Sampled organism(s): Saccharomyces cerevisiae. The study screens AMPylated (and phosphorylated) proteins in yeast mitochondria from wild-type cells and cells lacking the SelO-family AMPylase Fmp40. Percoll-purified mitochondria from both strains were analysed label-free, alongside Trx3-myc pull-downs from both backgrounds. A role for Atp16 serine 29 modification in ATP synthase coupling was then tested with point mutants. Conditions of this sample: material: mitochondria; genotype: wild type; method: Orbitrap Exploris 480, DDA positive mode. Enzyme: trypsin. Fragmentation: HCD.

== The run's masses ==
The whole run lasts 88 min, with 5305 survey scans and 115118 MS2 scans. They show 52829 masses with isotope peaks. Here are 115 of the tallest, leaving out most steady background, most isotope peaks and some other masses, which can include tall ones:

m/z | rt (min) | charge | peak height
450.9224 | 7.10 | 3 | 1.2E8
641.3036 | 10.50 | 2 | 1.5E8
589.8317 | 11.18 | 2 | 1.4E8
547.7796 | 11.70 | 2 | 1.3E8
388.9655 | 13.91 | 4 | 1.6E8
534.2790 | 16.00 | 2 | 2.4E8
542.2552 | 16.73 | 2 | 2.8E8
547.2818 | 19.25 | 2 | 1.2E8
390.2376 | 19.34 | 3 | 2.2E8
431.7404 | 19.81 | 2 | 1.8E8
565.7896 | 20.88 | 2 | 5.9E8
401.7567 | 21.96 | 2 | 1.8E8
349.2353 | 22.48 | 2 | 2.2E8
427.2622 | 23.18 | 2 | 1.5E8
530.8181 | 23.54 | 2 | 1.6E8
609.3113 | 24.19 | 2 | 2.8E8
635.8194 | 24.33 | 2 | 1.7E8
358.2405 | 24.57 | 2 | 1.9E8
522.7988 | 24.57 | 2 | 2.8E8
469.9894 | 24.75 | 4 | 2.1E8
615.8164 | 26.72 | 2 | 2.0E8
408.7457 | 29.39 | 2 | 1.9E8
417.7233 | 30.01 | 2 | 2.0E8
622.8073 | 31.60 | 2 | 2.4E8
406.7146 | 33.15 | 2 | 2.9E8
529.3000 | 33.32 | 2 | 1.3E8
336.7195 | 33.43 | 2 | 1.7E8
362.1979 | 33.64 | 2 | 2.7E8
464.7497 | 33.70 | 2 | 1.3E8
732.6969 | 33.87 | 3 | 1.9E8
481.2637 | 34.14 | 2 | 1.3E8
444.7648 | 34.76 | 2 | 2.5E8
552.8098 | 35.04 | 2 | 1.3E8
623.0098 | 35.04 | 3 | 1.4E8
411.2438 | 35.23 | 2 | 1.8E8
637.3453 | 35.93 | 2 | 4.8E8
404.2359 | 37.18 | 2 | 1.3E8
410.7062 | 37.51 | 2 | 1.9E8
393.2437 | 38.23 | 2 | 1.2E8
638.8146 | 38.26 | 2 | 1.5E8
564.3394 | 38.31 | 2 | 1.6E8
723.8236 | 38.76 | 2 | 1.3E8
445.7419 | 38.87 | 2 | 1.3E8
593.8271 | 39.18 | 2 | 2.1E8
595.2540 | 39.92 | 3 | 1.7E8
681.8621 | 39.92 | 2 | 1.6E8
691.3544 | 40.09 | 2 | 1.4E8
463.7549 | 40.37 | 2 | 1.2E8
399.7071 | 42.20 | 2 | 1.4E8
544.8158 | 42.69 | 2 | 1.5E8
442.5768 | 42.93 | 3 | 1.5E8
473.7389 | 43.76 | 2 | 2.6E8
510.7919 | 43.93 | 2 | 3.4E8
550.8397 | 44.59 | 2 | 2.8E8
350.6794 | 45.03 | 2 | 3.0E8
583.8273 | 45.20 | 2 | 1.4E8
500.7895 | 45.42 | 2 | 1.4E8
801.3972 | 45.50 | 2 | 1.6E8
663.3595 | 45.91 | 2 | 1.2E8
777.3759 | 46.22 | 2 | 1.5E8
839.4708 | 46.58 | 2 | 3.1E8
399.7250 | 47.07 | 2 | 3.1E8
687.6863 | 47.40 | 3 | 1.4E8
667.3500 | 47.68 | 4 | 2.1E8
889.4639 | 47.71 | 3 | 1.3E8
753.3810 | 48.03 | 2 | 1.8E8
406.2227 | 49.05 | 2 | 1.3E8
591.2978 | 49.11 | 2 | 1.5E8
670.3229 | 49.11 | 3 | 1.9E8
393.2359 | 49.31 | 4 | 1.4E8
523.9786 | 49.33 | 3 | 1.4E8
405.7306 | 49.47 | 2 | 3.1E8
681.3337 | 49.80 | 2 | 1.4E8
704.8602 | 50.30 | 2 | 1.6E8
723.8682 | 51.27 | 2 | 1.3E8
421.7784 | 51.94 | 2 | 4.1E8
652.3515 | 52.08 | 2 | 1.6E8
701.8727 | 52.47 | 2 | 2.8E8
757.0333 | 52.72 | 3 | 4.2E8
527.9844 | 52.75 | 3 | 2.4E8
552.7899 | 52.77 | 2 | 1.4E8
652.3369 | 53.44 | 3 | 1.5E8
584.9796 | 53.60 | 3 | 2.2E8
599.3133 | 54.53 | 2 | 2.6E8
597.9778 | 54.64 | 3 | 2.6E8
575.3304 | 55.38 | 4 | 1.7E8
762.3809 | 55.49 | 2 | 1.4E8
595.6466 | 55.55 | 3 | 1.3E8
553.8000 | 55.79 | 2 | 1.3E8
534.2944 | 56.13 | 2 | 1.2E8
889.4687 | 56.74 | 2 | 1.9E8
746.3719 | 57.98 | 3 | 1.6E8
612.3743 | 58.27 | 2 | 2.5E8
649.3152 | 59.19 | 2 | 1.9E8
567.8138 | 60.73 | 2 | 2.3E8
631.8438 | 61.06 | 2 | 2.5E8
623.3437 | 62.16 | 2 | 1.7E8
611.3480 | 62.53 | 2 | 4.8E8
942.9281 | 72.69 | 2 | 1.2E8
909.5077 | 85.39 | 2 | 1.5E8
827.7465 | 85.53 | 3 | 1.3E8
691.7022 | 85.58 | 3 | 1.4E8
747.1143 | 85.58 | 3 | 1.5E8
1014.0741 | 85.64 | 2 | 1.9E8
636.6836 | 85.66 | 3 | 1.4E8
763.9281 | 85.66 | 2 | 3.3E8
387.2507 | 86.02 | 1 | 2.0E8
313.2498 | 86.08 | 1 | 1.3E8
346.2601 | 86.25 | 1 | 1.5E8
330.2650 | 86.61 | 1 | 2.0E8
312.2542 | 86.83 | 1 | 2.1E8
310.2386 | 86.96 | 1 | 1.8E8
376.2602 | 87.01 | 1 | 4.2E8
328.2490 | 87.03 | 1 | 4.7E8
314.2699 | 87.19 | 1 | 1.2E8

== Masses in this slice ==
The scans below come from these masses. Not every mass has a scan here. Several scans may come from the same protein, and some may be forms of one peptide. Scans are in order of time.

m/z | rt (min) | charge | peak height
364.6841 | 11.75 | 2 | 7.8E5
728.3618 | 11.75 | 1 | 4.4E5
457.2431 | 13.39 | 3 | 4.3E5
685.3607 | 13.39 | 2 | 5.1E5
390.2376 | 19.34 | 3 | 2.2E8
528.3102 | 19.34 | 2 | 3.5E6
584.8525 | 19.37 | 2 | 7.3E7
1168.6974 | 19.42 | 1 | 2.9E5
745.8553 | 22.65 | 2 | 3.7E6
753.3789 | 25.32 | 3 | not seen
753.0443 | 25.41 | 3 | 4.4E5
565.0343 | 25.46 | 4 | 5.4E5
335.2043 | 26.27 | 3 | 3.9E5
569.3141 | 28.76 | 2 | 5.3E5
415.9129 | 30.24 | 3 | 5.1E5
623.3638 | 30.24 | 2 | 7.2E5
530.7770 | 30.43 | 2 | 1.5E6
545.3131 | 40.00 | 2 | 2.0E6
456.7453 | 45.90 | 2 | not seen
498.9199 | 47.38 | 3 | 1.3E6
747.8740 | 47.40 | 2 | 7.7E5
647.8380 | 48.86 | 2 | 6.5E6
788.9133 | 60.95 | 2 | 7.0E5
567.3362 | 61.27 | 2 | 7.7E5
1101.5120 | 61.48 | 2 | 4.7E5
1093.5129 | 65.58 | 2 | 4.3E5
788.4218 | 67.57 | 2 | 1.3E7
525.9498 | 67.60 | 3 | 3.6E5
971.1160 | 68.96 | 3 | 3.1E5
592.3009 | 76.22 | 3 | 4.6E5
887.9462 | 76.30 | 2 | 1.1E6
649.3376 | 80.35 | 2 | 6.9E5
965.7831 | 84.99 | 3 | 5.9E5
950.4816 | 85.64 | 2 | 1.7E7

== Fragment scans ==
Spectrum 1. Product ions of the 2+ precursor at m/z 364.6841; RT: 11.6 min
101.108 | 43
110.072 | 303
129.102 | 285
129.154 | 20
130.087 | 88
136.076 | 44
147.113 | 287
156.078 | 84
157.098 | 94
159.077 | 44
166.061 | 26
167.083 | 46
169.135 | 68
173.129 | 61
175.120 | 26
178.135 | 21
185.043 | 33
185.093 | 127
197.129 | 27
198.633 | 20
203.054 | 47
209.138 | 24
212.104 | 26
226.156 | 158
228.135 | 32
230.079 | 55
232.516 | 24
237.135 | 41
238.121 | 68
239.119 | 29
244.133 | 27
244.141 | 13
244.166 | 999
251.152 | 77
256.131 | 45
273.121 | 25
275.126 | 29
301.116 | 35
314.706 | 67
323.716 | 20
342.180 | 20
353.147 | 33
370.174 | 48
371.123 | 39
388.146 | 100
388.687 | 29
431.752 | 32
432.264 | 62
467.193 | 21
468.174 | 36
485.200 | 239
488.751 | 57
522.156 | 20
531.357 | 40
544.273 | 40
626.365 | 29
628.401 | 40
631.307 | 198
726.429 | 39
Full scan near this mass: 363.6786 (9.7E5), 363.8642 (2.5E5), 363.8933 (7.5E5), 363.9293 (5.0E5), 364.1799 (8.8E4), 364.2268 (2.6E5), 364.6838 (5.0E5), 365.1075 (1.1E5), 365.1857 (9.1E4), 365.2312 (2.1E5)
Annotation:
147.113	y(1)
244.166	y(2)
544.273	y(5)
631.307	y(6)
185.093	b(2)
256.131	b(3)
370.174	b(4)
485.200	b(5)
129.102	y(1)-18
130.087	y(1)-17
226.156	y(2)-18
167.083	b(2)-18
238.121	b(3)-18
353.147	b(4)-17
467.193	b(5)-18
468.174	b(5)-17
157.098	a(2)
228.135	a(3)
342.180	a(4)
159.077	internal SA
230.079	internal ND
273.121	internal SAN
301.116	internal AND
388.146	internal SAND
101.108	imm. K
Sequence: PSANDPK
Confidence: 99%
Protein: Large ribosomal subunit protein mL50 (MRPL13, Q02204)

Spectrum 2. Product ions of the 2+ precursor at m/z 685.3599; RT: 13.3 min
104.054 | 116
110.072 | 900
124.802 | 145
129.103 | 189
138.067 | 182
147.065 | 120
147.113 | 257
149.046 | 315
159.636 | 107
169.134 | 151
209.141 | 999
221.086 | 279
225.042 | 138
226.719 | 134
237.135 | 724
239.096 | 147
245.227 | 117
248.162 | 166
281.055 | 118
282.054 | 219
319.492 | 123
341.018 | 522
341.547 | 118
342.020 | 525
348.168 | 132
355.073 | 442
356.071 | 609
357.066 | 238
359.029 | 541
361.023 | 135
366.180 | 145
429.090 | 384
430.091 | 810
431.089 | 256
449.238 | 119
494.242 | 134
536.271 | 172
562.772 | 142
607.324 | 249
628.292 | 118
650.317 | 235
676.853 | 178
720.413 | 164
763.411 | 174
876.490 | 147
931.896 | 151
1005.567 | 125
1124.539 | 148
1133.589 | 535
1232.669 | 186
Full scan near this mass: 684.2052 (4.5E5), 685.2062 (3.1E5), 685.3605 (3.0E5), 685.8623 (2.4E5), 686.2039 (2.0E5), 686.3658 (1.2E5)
Annotation:
147.113	y(1)
248.162	y(2)
449.238	y(4)
536.271	y(5)
650.317	y(6)
763.411	y(7)
876.490	y(8)
1133.589	y(10)
1232.669	y(11)
237.135	b(2)
366.180	b(3)
494.242	b(4)
607.324	b(5)
720.413	b(6)
129.103	y(1)-18
348.168	b(3)-18
209.141	a(2)
676.853	prec-17^2
110.072	imm. H
Sequence: HVEQLLNSSNTK
Confidence: 99%
Protein: Putative mitochondrial translation system component PET127 (PET127, P32606)

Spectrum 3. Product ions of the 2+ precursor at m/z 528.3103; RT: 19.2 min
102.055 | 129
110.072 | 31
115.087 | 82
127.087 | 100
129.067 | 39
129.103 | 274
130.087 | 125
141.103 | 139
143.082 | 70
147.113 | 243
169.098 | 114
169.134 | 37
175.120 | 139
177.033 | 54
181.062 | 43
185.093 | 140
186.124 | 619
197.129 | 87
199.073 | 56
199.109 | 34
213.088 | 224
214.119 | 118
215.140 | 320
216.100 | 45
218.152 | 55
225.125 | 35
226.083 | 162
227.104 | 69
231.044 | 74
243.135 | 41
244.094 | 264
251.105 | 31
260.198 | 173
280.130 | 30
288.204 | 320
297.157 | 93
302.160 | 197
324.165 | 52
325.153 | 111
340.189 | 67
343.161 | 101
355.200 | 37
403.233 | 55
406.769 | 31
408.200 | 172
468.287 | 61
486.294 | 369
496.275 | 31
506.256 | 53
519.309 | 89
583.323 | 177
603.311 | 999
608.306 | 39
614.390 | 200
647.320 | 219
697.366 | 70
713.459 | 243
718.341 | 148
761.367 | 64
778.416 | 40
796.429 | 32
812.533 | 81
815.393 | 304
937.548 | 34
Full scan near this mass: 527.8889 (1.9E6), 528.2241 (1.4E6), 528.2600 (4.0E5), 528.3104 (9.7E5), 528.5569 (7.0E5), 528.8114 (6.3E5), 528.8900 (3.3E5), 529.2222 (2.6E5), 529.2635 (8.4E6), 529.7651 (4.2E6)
Annotation:
147.113	y(1)
260.198	y(2)
486.294	y(4)
614.390	y(5)
713.459	y(6)
812.533	y(7)
406.769	y(7)^2
244.094	b(2)
343.161	b(3)
796.429	b(7)
129.103	y(1)-18
130.087	y(1)-17
468.287	y(4)-18
226.083	b(2)-18
325.153	b(3)-18
778.416	b(7)-18
102.055	a(1)
216.100	a(2)
519.309	prec-18^2
340.189	internal PEI
355.200	internal KPE
Sequence: ENVVKPEIK
Confidence: 99%
Protein: ATP synthase subunit 5, mitochondrial (ATP5, P09457)

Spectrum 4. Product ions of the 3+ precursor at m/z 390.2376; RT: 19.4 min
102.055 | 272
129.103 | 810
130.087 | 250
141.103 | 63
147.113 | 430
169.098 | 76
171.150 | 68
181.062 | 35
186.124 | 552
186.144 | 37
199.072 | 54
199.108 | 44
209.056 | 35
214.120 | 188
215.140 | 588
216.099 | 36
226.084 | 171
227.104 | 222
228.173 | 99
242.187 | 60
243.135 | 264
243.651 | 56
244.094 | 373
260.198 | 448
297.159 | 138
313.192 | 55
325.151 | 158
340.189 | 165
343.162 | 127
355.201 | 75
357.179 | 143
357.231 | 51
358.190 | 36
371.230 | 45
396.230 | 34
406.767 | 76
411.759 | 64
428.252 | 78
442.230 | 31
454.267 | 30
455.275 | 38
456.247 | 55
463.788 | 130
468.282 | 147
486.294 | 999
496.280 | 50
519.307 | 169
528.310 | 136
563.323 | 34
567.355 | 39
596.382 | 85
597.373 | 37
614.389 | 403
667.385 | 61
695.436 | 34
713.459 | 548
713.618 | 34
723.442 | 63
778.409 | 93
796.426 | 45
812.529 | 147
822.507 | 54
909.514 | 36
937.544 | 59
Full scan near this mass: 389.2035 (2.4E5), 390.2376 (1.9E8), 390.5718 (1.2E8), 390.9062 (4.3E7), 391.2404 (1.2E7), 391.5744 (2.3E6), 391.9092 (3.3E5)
Compared with scan 3, the neutral mass is about 113.08 Da heavier. The two peak together, so the shorter may have broken off the longer in the ion source. Shared peaks include scan 3's y(1), y(2), y(4), y(5), y(6), y(7) and y(7)^2. Shifted by that mass: that scan's b(2) to 357.179 (b(3) here), b(3) to 456.247 (b(4) here), b(7) to 909.514 (b(8) here).
Annotation:
147.113	y(1)
260.198	y(2)
486.294	y(4)
243.651	y(4)^2
614.389	y(5)
713.459	y(6)
357.231	y(6)^2
812.529	y(7)
406.767	y(7)^2
463.788	y(8)^2
528.310	y(9)^2
243.135	b(2)
357.179	b(3)
456.247	b(4)
909.514	b(8)
129.103	y(1)-18
130.087	y(1)-17
242.187	y(2)-18
371.230	y(3)-18
468.282	y(4)-18
596.382	y(5)-18
455.275	y(8)-17^2
519.307	y(9)-18^2
215.140	a(2)
428.252	a(4)
186.124	internal NV-28
199.108	internal PE-28
214.120	internal NV
216.099	internal EN-28
226.084	internal EN-18
227.104	internal PE
228.173	internal VK
244.094	internal EN
325.151	internal ENV-18
340.189	internal PEI
343.162	internal ENV
355.201	internal KPE
442.230	internal ENVV
454.267	internal VKPE
102.055	imm. E
Sequence: LENVVKPEIK
Confidence: 99%
Protein: ATP synthase subunit 5, mitochondrial (ATP5, P09457)

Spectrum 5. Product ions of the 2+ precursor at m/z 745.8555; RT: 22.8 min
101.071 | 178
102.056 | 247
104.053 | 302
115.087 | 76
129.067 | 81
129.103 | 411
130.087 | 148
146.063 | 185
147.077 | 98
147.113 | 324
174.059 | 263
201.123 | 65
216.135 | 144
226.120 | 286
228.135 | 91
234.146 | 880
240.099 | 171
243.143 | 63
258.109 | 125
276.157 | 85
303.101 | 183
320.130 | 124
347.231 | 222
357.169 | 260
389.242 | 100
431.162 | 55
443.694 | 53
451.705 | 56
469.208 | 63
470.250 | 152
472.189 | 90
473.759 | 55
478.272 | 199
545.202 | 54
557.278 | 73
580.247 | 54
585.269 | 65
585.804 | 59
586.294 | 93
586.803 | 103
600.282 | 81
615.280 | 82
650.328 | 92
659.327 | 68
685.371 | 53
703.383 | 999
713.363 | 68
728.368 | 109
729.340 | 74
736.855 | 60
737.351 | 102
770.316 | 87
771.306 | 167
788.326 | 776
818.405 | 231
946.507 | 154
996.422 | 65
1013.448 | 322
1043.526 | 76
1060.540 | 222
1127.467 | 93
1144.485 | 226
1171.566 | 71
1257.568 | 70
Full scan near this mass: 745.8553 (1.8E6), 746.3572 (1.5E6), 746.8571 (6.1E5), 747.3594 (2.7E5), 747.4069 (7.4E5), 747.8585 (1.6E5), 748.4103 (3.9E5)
Annotation:
147.113	y(1)
234.146	y(2)
347.231	y(3)
478.272	y(4)
703.383	y(6)
818.405	y(7)
946.507	y(8)
473.759	y(8)^2
1060.540	y(9)
659.327	y(11)^2
174.059	b(1)
303.101	b(2)
431.162	b(3)
545.202	b(4)
788.326	b(6)
1013.448	b(8)
1144.485	b(9)
1257.568	b(10)
129.103	y(1)-18
130.087	y(1)-17
216.135	y(2)-18
685.371	y(6)-18
1043.526	y(9)-17
1171.566	y(10)-17
585.804	y(10)-18^2
586.294	y(10)-17^2
650.328	y(11)-18^2
770.316	b(6)-18
771.306	b(6)-17
996.422	b(8)-17
1127.467	b(9)-17
146.063	a(1)
736.855	prec-18^2
737.351	prec-17^2
201.123	internal IS
226.120	internal PQ
240.099	internal EQ-18
258.109	internal EQ
472.189	internal DPQM
557.278	internal PQMIS
101.071	imm. Q
102.056	imm. E
104.053	imm. M
Sequence: [Acetyl]-MEQNKDPQMISK
Confidence: 99%
Protein: COX assembly mitochondrial protein (CMC1, P36064)

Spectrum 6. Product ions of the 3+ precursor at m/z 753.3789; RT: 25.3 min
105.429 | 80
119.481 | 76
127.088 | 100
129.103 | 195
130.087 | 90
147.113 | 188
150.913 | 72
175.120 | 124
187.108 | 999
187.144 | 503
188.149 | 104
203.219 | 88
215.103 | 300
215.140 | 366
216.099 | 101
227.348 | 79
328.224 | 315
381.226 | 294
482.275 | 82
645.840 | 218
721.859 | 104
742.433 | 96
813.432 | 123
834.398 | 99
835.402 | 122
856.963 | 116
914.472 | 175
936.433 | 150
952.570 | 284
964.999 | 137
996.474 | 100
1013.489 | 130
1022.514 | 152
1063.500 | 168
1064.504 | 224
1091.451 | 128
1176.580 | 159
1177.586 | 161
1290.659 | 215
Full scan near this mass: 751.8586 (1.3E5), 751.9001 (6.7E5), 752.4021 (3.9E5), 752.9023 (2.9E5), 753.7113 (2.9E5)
Annotation:
147.113	y(1)
381.226	y(3)
482.275	y(4)
742.433	y(6)
952.570	y(8)
813.432	y(15)^2
856.963	y(16)^2
914.472	y(17)^2
964.999	y(18)^2
215.103	b(2)
129.103	y(1)-18
130.087	y(1)-17
1013.489	y(19)-17^2
187.108	a(2)
187.144	internal IT-28
215.140	internal IT
216.099	internal NT
188.149	internal IT-28 isotope
Sequence: DVNTDSSGEGQSKPIFITPHK picked at isotope +1
Confidence: 95%
Protein: Putative mitochondrial translation system component PET127 (PET127, P32606)

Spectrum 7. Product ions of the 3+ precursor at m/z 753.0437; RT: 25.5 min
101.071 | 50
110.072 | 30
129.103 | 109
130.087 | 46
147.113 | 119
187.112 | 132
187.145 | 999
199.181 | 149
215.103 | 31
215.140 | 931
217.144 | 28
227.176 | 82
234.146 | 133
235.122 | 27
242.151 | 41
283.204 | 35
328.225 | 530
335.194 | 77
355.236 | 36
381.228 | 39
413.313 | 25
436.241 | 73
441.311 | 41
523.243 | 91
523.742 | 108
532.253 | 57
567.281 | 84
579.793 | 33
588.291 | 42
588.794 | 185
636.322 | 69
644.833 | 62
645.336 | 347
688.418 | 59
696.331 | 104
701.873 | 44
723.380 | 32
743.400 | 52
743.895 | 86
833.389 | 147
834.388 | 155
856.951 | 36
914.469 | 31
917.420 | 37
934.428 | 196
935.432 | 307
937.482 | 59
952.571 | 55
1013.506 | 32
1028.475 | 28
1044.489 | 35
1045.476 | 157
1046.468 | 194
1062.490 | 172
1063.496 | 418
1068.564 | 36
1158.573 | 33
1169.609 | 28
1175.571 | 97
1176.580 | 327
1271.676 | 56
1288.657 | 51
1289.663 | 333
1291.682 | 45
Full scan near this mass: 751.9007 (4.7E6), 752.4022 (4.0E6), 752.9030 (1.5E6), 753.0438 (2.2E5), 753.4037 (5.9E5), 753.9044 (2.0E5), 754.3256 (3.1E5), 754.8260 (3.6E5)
Annotation:
147.113	y(1)
381.228	y(3)
952.571	y(8)
856.951	y(16)^2
914.469	y(17)^2
215.103	b(2)
129.103	y(1)-18
130.087	y(1)-17
1013.506	y(19)-17^2
101.071	imm. Q
110.072	imm. H
Sequence: DVNTDSSGEGQSKPIFITPHK
Confidence: 90%
Protein: Putative mitochondrial translation system component PET127 (PET127, P32606)

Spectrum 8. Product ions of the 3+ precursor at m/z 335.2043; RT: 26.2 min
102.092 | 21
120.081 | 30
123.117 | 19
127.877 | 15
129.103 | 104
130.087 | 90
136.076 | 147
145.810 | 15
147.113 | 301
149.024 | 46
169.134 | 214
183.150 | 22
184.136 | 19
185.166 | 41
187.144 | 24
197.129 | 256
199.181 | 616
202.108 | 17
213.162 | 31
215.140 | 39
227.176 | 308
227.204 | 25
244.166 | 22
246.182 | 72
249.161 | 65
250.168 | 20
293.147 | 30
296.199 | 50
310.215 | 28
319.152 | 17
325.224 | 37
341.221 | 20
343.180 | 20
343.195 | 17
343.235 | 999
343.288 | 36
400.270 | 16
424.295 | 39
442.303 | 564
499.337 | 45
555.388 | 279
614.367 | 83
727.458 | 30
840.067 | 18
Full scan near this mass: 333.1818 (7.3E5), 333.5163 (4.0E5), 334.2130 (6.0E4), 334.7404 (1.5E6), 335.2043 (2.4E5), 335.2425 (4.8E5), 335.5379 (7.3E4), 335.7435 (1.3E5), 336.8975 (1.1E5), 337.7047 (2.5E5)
Annotation: nothing assigned
Sequence: no confident match

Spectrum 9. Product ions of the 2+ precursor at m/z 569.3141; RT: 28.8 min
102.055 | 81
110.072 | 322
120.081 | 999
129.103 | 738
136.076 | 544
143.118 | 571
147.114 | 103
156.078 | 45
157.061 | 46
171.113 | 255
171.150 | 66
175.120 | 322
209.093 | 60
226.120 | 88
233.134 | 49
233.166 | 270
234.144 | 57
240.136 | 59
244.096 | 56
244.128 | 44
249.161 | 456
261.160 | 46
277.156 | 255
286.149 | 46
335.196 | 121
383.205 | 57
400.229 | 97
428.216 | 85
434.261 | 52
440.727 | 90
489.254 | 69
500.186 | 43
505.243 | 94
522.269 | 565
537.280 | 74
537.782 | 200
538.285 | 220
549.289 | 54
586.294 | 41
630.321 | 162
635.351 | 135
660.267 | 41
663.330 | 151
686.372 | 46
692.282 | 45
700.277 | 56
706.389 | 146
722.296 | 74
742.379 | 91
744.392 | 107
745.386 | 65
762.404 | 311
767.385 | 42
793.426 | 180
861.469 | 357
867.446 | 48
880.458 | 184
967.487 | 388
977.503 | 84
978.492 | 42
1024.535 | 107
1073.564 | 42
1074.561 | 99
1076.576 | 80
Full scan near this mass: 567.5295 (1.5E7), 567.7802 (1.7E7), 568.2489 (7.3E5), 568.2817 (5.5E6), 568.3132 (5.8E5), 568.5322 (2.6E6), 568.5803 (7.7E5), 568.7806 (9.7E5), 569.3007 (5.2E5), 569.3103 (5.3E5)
Annotation:
147.114	y(1)
234.144	y(2)
335.196	y(3)
434.261	y(4)
549.289	y(5)
663.330	y(6)
762.404	y(7)
861.469	y(8)
1024.535	y(9)
277.156	b(2)
129.103	y(1)-18
744.392	y(7)-18
745.386	y(7)-17
249.161	a(2)
428.216	internal VVND
136.076	imm. Y
Sequence: IYVVNDVTSK
Confidence: 99%
Protein: Large ribosomal subunit protein mL50 (MRPL13, Q02204)

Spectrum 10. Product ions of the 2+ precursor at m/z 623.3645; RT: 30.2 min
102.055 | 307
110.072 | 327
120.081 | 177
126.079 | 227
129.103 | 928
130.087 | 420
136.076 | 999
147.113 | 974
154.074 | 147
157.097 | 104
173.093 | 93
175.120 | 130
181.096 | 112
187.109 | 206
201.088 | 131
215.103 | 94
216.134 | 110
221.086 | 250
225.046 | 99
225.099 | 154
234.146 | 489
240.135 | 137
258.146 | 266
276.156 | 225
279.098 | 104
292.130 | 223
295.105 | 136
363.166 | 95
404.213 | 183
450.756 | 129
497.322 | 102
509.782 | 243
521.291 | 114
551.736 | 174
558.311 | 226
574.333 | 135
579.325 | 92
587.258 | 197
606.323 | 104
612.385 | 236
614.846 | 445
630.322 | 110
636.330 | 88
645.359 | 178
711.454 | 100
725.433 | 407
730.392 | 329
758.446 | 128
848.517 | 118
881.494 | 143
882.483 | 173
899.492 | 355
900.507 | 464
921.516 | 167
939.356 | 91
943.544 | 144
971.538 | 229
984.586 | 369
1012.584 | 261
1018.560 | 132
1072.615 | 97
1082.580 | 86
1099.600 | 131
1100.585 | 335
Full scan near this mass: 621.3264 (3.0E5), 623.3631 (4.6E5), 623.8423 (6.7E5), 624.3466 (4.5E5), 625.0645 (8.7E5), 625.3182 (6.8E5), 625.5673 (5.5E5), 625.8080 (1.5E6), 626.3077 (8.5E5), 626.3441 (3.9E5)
Annotation:
147.113	y(1)
234.146	y(2)
521.291	y(5)
497.322	b(4)
725.433	b(6)
899.492	b(8)
1012.584	b(9)
129.103	y(1)-18
130.087	y(1)-17
216.134	y(2)-18
881.494	b(8)-18
1082.580	b(10)-17
984.586	a(9)
614.846	prec-17^2
Sequence: RLNIIDSSISK
Confidence: 99%
Protein: Putative mitochondrial translation system component PET127 (PET127, P32606)

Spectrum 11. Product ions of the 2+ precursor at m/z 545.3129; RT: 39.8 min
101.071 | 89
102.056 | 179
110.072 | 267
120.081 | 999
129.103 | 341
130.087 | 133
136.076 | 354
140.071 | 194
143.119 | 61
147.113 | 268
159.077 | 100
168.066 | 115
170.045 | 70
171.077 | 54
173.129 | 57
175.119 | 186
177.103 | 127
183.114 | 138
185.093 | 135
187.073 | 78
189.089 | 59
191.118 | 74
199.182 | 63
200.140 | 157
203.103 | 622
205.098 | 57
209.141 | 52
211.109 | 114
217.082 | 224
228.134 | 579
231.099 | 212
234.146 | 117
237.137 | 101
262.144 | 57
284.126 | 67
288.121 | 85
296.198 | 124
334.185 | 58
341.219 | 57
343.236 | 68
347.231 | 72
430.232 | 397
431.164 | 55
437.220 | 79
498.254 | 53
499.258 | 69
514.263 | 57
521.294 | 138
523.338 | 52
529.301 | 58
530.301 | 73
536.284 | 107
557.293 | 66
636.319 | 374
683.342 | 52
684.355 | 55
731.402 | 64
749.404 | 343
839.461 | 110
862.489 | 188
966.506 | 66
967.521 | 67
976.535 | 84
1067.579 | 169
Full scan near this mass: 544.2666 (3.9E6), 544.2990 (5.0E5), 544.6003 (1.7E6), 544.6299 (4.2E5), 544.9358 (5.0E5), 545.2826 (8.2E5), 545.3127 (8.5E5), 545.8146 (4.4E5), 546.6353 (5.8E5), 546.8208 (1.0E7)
Relative to scan 10, this peptide measures about 156.10 Da lighter. Recurring here: that scan's y(1), y(2) and y(5). Shifted by that mass: scan 10's b(4) to 341.219 (b(3) here).
Annotation:
147.113	y(1)
234.146	y(2)
347.231	y(3)
521.294	y(5)
636.319	y(6)
749.404	y(7)
862.489	y(8)
976.535	y(9)
228.134	b(2)
341.219	b(3)
129.103	y(1)-18
130.087	y(1)-17
731.402	y(7)-18
211.109	b(2)-17
839.461	b(8)-17
200.140	a(2)
Sequence: LNIIDSSISK
Confidence: 99%
Protein: Putative mitochondrial translation system component PET127 (PET127, P32606)

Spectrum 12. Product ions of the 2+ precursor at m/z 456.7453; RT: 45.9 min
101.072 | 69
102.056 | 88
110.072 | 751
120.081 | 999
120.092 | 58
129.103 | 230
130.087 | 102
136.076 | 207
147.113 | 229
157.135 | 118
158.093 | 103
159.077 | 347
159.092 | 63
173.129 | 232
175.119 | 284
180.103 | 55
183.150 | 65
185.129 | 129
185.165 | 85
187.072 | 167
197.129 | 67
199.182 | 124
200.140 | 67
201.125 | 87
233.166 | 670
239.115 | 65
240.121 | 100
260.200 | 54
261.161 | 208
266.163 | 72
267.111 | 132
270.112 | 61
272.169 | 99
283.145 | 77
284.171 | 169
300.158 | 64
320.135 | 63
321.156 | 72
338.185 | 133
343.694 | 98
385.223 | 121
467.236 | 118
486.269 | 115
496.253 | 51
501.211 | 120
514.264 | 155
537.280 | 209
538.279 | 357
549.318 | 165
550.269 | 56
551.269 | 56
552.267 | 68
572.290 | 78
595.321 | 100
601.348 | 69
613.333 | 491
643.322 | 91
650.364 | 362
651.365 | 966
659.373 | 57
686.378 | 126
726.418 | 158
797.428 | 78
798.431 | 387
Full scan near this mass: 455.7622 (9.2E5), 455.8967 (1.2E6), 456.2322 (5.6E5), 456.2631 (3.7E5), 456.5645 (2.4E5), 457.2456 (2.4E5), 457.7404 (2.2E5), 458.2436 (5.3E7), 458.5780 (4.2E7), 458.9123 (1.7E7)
Annotation:
147.113	y(1)
284.171	y(2)
385.223	y(3)
514.264	y(4)
613.333	y(5)
726.418	y(6)
187.072	b(2)
300.158	b(3)
129.103	y(1)-18
130.087	y(1)-17
266.163	y(2)-18
496.253	y(4)-18
595.321	y(5)-18
159.077	a(2)
102.056	imm. E
110.072	imm. H
Sequence: DAIVETHK
Confidence: 99%
Protein: ATP synthase subunit 5, mitochondrial (ATP5, P09457)

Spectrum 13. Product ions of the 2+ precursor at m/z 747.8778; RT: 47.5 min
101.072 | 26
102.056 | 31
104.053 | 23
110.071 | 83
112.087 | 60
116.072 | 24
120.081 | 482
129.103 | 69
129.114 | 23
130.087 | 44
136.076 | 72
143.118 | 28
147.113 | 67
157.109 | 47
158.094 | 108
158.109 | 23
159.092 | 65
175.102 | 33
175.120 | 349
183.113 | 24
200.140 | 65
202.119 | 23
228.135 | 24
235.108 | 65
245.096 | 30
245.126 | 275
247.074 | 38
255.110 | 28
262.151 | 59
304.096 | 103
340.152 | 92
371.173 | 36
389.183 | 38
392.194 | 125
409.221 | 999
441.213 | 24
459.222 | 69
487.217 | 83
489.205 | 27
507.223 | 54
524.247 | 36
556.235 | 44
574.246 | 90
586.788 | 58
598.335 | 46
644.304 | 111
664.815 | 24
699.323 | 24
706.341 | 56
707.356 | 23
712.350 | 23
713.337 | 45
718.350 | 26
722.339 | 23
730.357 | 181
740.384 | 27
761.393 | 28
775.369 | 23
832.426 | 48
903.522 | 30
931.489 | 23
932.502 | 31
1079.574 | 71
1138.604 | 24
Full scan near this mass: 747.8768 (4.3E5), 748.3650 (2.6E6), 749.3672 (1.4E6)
Annotation:
147.113	y(1)
598.335	y(5)
761.393	y(6)
832.426	y(7)
931.489	y(8)
247.074	b(2)
304.096	b(3)
129.103	y(1)-18
130.087	y(1)-17
104.053	imm. M
110.071	imm. H
120.081	imm. F
136.076	imm. Y
Sequence: MDGIFVAYHNISK
Confidence: 99%
Protein: Putative mitochondrial translation system component PET127 (PET127, P32606)

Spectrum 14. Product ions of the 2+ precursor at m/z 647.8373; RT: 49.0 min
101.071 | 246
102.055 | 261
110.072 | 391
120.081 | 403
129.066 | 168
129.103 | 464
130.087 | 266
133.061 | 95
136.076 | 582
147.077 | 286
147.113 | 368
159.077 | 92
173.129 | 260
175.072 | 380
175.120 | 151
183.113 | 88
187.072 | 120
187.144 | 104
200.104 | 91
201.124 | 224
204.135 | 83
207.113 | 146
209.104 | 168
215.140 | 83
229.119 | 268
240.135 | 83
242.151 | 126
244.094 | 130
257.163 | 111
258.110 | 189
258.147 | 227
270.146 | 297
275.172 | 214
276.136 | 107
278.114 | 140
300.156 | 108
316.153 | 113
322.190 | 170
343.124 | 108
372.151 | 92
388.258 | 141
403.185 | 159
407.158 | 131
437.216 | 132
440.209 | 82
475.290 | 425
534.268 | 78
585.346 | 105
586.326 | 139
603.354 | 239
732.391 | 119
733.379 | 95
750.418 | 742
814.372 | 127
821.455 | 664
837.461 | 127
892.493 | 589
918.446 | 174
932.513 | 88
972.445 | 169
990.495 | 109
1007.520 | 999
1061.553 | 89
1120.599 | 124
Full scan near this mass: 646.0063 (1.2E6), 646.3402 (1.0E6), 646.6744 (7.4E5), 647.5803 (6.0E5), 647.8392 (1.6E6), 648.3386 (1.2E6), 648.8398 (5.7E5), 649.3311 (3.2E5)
Annotation:
147.113	y(1)
275.172	y(2)
388.258	y(3)
475.290	y(4)
603.354	y(5)
750.418	y(6)
821.455	y(7)
892.493	y(8)
1007.520	y(9)
1120.599	y(10)
175.072	b(2)
403.185	b(4)
129.103	y(1)-18
130.087	y(1)-17
257.163	y(2)-18
258.147	y(2)-17
586.326	y(5)-17
990.495	y(9)-17
270.146	b(3)-18
147.077	a(2)
159.077	internal DA-28
173.129	internal SI-28
183.113	internal SI-18
187.072	internal DA
201.124	internal SI
229.119	internal ID
242.151	internal LQ
258.110	internal DAA
276.136	internal FQ
300.156	internal IDA
316.153	internal SID
101.071	imm. Q
120.081	imm. F
Sequence: SSIDAAFQSLQK
Confidence: 99%
Protein: ATP synthase subunit 5, mitochondrial (ATP5, P09457)

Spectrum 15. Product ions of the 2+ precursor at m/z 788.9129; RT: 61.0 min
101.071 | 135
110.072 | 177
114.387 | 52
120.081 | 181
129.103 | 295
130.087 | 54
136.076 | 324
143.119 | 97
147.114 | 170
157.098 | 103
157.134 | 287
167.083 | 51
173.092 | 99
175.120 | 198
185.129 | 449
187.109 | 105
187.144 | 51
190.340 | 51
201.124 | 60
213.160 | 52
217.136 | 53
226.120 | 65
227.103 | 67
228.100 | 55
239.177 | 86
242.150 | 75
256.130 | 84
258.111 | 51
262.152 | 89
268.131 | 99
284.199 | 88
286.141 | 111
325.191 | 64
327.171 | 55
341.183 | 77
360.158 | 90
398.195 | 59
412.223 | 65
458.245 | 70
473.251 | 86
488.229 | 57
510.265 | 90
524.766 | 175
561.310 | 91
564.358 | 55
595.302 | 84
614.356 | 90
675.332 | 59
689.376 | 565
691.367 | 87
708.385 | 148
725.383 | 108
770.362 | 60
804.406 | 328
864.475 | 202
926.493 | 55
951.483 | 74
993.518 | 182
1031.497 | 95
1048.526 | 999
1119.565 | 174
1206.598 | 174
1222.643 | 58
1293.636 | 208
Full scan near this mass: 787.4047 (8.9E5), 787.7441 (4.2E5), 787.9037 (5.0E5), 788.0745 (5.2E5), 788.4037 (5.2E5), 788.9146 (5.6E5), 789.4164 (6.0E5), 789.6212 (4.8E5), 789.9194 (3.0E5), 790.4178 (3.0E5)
Annotation:
175.120	y(1)
262.152	y(2)
689.376	y(5)
804.406	y(6)
1048.526	y(8)
524.766	y(8)^2
1119.565	y(9)
1206.598	y(10)
1293.636	y(11)
185.129	b(2)
284.199	b(3)
1031.497	y(8)-17
157.134	a(2)
187.109	internal VS
201.124	internal LS
256.130	internal SAP
360.158	internal PFN[Deamidated]
101.071	imm. Q
120.081	imm. F
Sequence: LAVSSAPFN[Deamidated]QWLSR
Confidence: 98%
Protein: Large ribosomal subunit protein mL50 (MRPL13, Q02204)

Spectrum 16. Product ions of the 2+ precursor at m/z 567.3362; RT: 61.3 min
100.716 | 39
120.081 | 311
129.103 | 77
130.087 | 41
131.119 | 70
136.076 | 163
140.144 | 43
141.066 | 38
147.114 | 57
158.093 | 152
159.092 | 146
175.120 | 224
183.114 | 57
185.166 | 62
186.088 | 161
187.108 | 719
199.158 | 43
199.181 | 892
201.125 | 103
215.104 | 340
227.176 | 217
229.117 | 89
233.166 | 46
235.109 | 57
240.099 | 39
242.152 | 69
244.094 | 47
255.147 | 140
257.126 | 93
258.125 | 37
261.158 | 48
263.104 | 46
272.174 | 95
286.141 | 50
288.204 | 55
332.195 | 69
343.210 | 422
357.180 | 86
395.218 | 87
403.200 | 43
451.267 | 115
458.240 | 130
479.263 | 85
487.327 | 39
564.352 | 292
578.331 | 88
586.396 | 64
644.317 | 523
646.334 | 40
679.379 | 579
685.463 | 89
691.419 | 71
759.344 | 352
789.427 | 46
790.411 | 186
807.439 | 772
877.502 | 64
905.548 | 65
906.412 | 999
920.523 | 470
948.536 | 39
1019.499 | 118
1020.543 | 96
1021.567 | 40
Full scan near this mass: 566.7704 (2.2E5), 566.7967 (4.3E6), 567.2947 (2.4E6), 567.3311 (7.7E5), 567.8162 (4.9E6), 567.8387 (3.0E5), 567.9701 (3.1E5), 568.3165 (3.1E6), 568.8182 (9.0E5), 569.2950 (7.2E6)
Annotation:
147.114	y(1)
487.327	y(4)
586.396	y(5)
685.463	y(6)
905.548	y(8)
229.117	b(2)
286.141	b(3)
129.103	y(1)-18
130.087	y(1)-17
201.125	a(2)
136.076	imm. Y
Sequence: LDGYVVNLLK
Confidence: 85%
Could also be: none of these (prob. 15%)
Protein: ATP synthase subunit 5, mitochondrial (ATP5, P09457)

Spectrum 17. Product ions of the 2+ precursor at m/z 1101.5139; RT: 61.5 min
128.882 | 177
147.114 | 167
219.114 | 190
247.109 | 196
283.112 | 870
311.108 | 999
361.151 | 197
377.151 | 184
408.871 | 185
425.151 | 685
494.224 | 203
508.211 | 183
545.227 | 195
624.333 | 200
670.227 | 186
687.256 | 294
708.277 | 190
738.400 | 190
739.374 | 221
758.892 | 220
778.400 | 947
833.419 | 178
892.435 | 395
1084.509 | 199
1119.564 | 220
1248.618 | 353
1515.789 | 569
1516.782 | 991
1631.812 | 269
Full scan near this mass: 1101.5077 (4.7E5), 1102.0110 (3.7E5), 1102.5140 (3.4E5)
Annotation:
147.114	y(1)
778.400	y(6)
892.435	y(7)
1119.564	y(9)
1248.618	y(10)
1515.789	y(13)
311.108	b(2)
425.151	b(3)
687.256	b(5)
247.109	b(2)-64
361.151	b(3)-64
670.227	b(5)-17
283.112	a(2)
377.151	internal NFD
1516.782	y(13) isotope
Sequence: M[Oxidation]YNFDPAVENINPEYLEK
Confidence: 90%
Protein: Putative mitochondrial translation system component PET127 (PET127, P32606)

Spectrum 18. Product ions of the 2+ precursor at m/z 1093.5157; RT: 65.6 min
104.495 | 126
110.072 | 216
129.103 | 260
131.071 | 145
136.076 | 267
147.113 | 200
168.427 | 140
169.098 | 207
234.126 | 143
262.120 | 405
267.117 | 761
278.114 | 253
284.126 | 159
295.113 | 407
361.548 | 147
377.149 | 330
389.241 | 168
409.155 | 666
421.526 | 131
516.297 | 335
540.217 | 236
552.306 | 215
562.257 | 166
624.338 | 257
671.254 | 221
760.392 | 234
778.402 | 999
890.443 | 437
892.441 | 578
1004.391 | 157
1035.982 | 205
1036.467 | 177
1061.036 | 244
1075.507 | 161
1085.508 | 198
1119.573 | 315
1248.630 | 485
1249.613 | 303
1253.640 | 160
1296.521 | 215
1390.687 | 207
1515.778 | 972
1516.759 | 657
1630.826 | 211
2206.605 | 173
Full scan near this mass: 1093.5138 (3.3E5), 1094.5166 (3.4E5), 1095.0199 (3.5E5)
Compared with scan 17, the neutral mass is about 16.00 Da lighter. The peaks in common include scan 17's y(1), y(6), y(7), y(9), y(10) and y(13). Moved by the same mass: scan 17's b(2) to 295.113, b(3) to 409.155, b(5) to 671.254.
Annotation:
147.113	y(1)
389.241	y(3)
552.306	y(4)
778.402	y(6)
892.441	y(7)
1119.573	y(9)
1248.630	y(10)
1515.778	y(13)
295.113	b(2)
409.155	b(3)
671.254	b(5)
129.103	y(1)-18
760.392	y(6)-18
267.117	a(2)
169.098	internal PA
234.126	internal NF-28
262.120	internal NF
278.114	internal YN
284.126	internal DPA
377.149	internal NFD
624.338	internal PAVENI
136.076	imm. Y
Sequence: MYNFDPAVENINPEYLEK
Confidence: 99%
Protein: Putative mitochondrial translation system component PET127 (PET127, P32606)

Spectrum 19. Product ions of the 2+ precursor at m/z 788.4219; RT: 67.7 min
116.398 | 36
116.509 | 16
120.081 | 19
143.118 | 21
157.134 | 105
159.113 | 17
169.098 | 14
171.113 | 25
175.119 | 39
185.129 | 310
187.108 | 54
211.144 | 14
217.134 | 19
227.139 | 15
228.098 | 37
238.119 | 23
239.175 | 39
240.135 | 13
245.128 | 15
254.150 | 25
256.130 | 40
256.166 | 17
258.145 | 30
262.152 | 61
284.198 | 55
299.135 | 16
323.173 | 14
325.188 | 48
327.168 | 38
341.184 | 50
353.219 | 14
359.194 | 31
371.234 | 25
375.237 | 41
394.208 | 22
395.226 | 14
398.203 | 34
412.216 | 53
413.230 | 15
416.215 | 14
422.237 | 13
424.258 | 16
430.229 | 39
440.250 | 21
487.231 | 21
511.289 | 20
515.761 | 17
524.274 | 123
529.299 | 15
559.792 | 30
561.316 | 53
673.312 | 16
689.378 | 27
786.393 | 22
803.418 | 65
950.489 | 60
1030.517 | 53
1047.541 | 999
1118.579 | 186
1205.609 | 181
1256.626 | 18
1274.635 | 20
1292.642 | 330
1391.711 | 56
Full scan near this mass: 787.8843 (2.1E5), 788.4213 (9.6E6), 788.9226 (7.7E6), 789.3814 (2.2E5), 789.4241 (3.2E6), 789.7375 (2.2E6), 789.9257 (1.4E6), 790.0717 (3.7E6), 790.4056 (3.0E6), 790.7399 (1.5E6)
Against scan 15, the neutral mass is about 0.98 Da lighter. The peaks in common include that scan's b(2), b(3), y(1), y(2) and y(5). Moved by the same mass, divided by the ion's charge: scan 15's y(6) to 803.418, y(8) to 1047.541, y(8)^2 to 524.274, y(9) to 1118.579, y(10) to 1205.609.
Annotation:
175.119	y(1)
262.152	y(2)
375.237	y(3)
561.316	y(4)
689.378	y(5)
803.418	y(6)
950.489	y(7)
1047.541	y(8)
524.274	y(8)^2
1118.579	y(9)
559.792	y(9)^2
1205.609	y(10)
1292.642	y(11)
1391.711	y(12)
185.129	b(2)
284.198	b(3)
371.234	b(4)
529.299	b(6)
245.128	y(2)-17
786.393	y(6)-17
1030.517	y(8)-17
515.761	y(8)-17^2
1274.635	y(11)-18
353.219	b(4)-18
440.250	b(5)-18
511.289	b(6)-18
157.134	a(2)
143.118	internal AV-28
159.113	internal VS-28
169.098	internal AP
171.113	internal AV
187.108	internal VS
238.119	internal SAP-18
240.135	internal AVS-18
256.130	internal SAP
258.145	internal AVS
487.231	internal PFNQ
673.312	internal PFNQW
120.081	imm. F
Sequence: LAVSSAPFNQWLSR
Confidence: 99%
Protein: Large ribosomal subunit protein mL50 (MRPL13, Q02204)

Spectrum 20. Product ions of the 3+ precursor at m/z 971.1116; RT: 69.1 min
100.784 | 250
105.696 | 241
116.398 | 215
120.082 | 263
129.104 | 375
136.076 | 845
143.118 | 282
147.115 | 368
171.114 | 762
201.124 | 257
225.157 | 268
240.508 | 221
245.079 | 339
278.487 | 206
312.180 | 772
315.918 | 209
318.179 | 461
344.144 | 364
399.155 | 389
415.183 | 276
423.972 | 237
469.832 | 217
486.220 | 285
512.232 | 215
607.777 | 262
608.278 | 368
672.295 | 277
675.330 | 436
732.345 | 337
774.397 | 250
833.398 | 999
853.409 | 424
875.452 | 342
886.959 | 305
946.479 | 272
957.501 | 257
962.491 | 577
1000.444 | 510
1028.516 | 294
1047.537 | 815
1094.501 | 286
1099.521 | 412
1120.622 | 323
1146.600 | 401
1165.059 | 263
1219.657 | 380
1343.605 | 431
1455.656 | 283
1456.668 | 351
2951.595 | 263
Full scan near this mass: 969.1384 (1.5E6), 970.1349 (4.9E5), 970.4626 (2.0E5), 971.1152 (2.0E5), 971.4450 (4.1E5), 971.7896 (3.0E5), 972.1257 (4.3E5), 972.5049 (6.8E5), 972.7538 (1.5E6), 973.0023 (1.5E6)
Annotation:
147.115	y(1)
318.179	y(3)
675.330	y(6)
774.397	y(7)
875.452	y(8)
962.491	y(9)
1455.656	y(13)
1094.501	y(19)^2
853.409	b(8)
1000.444	b(9)
1099.521	b(10)
607.777	b(11)^2
1343.605	b(12)
672.295	b(12)^2
1456.668	b(13)
129.104	y(1)-18
415.183	internal EDIG
136.076	imm. Y
608.278	b(11)^2 isotope
Sequence: SDLHSALEM[Oxidation]VDEIYDTNSTVEDIGNK
Confidence: 99%
Protein: Putative mitochondrial translation system component PET127 (PET127, P32606)

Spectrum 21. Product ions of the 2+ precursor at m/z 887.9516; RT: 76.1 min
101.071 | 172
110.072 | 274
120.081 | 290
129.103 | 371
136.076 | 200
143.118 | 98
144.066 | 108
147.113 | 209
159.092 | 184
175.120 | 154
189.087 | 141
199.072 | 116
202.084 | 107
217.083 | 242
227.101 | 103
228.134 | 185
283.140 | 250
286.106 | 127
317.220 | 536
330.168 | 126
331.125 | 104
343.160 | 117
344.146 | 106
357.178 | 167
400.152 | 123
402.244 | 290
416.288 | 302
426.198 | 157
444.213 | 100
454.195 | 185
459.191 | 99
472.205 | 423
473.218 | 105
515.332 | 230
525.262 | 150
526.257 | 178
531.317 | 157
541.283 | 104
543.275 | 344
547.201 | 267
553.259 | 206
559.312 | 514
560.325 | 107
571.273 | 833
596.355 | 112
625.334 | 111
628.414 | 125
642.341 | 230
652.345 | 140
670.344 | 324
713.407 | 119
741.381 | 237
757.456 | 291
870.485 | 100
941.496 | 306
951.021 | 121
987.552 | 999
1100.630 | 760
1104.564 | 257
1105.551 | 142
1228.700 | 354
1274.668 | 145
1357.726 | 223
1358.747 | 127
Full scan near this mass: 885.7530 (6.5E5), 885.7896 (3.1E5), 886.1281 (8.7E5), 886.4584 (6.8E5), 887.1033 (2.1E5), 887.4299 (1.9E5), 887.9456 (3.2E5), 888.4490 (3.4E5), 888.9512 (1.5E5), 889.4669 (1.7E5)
Annotation:
175.120	y(1)
402.244	y(3)
515.332	y(4)
628.414	y(5)
757.456	y(6)
987.552	y(8)
1100.630	y(9)
1228.700	y(10)
1357.726	y(11)
217.083	b(2)
547.201	b(5)
199.072	b(2)-18
286.106	b(3)-18
400.152	b(4)-18
189.087	a(2)
331.125	internal SNE
101.071	imm. Q
Sequence: DTSNEQLTEELLNLR
Confidence: 99%
Protein: Putative mitochondrial translation system component PET127 (PET127, P32606)

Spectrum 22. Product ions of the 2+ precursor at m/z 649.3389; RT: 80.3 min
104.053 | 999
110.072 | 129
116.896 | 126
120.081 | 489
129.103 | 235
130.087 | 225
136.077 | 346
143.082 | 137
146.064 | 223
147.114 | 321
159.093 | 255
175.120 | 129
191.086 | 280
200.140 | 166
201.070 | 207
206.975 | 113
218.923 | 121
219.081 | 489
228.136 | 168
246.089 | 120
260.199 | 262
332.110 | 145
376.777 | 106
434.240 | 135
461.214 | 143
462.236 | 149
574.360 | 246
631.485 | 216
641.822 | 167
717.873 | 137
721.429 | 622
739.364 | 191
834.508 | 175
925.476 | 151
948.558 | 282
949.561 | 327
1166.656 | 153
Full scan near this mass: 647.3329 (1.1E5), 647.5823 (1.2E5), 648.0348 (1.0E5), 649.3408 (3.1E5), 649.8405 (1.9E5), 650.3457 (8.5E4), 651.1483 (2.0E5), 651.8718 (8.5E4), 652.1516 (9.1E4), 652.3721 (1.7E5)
Annotation:
147.114	y(1)
260.199	y(2)
574.360	y(5)
721.429	y(6)
834.508	y(7)
948.558	y(8)
219.081	b(2)
129.103	y(1)-18
130.087	y(1)-17
201.070	b(2)-18
332.110	b(3)-18
191.086	a(2)
200.140	internal NL-28
228.136	internal NL
462.236	internal NLFS
104.053	imm. M
120.081	imm. F
949.561	y(8) isotope
Sequence: MSMNLFSNILK
Confidence: 99%
Protein: Putative mitochondrial translation system component PET127 (PET127, P32606)

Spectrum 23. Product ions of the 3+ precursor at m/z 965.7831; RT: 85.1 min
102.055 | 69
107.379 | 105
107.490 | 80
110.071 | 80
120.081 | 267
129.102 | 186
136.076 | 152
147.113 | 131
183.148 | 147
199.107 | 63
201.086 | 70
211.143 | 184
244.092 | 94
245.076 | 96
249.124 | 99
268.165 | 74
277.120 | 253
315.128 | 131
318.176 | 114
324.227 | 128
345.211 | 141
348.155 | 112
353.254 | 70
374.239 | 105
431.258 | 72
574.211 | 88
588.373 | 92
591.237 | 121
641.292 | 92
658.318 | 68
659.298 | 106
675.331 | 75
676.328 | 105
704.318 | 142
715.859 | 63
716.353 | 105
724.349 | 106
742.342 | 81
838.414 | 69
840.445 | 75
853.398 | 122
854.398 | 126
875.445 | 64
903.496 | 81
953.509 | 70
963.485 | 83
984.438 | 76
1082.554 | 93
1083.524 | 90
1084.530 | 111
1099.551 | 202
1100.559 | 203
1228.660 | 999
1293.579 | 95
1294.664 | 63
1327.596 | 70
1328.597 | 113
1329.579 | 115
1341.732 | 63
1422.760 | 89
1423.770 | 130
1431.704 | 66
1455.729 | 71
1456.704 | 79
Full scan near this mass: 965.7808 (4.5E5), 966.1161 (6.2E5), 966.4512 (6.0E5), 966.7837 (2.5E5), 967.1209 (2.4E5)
Compared with scan 20, the neutral mass is about 15.99 Da lighter. Recurring here: that scan's b(8), y(1), y(3), y(6) and y(8). Moved by the same mass: that scan's b(9) to 984.438, b(10) to 1083.524, b(12) to 1327.596.
Annotation:
147.113	y(1)
318.176	y(3)
431.258	y(4)
675.331	y(6)
875.445	y(8)
724.349	b(7)
853.398	b(8)
984.438	b(9)
1083.524	b(10)
1327.596	b(12)
129.102	y(1)-18
102.055	imm. E
110.071	imm. H
136.076	imm. Y
854.398	b(8) isotope
1084.530	b(10) isotope
1328.597	b(12) isotope
Sequence: SDLHSALEMVDEIYDTNSTVEDIGNK
Confidence: 90%
Protein: Putative mitochondrial translation system component PET127 (PET127, P32606)

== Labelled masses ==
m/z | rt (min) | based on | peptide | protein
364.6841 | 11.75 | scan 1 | PSANDPK | MRPL13
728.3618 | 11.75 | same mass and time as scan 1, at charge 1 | PSANDPK | MRPL13
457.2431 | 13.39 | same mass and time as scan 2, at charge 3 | HVEQLLNSSNTK | PET127
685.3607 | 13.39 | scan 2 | HVEQLLNSSNTK | PET127
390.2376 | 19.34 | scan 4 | LENVVKPEIK | ATP5
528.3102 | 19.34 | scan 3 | ENVVKPEIK | ATP5
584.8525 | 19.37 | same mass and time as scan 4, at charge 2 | LENVVKPEIK | ATP5
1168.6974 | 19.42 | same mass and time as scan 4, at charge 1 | LENVVKPEIK | ATP5
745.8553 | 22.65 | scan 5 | [Acetyl]-MEQNKDPQMISK | CMC1
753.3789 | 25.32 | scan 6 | DVNTDSSGEGQSKPIFITPHK picked at isotope +1 | PET127
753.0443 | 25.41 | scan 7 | DVNTDSSGEGQSKPIFITPHK | PET127
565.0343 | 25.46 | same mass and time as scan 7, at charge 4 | DVNTDSSGEGQSKPIFITPHK | PET127
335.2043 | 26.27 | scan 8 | unknown | -
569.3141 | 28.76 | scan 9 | IYVVNDVTSK | MRPL13
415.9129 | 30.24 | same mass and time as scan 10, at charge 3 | RLNIIDSSISK | PET127
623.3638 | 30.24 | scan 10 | RLNIIDSSISK | PET127
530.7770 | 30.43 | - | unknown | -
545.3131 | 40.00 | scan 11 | LNIIDSSISK | PET127
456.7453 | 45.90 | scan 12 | DAIVETHK | ATP5
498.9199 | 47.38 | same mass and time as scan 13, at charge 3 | MDGIFVAYHNISK | PET127
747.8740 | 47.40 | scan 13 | MDGIFVAYHNISK | PET127
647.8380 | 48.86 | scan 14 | SSIDAAFQSLQK | ATP5
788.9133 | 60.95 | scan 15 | LAVSSAPFN[Deamidated]QWLSR | MRPL13
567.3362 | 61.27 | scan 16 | LDGYVVNLLK | ATP5
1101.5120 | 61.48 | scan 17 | M[Oxidation]YNFDPAVENINPEYLEK | PET127
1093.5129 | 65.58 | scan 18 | MYNFDPAVENINPEYLEK | PET127
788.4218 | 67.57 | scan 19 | LAVSSAPFNQWLSR | MRPL13
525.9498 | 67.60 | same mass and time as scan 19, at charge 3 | LAVSSAPFNQWLSR | MRPL13
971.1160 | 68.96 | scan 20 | SDLHSALEM[Oxidation]VDEIYDTNSTVEDIGNK | PET127
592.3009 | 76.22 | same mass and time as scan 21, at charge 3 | DTSNEQLTEELLNLR | PET127
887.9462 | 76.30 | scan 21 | DTSNEQLTEELLNLR | PET127
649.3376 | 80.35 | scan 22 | MSMNLFSNILK | PET127
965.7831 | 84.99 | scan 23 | SDLHSALEMVDEIYDTNSTVEDIGNK | PET127
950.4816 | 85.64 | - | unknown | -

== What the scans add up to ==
- Scans 1, 9, 15 and 19: 3 peptides of Large ribosomal subunit protein mL50 (MRPL13, Q02204). These scans cover residues 107-120, 195-201 and 224-233 of its 264 residues.
- Scans 2, 6, 7, 10, 11, 13, 17, 18, 20, 21, 22 and 23: 9 peptides of Putative mitochondrial translation system component PET127 (PET127, P32606). These scans cover residues 54-79, 205-222, 227-247, 285-295, 452-464, 530-552 and 600-614 of its 800 residues.
- Scans 3, 4, 12, 14 and 16: 5 peptides of ATP synthase subunit 5, mitochondrial (ATP5, P09457). These scans cover residues 48-59, 89-96, 98-107 and 172-181 of its 212 residues.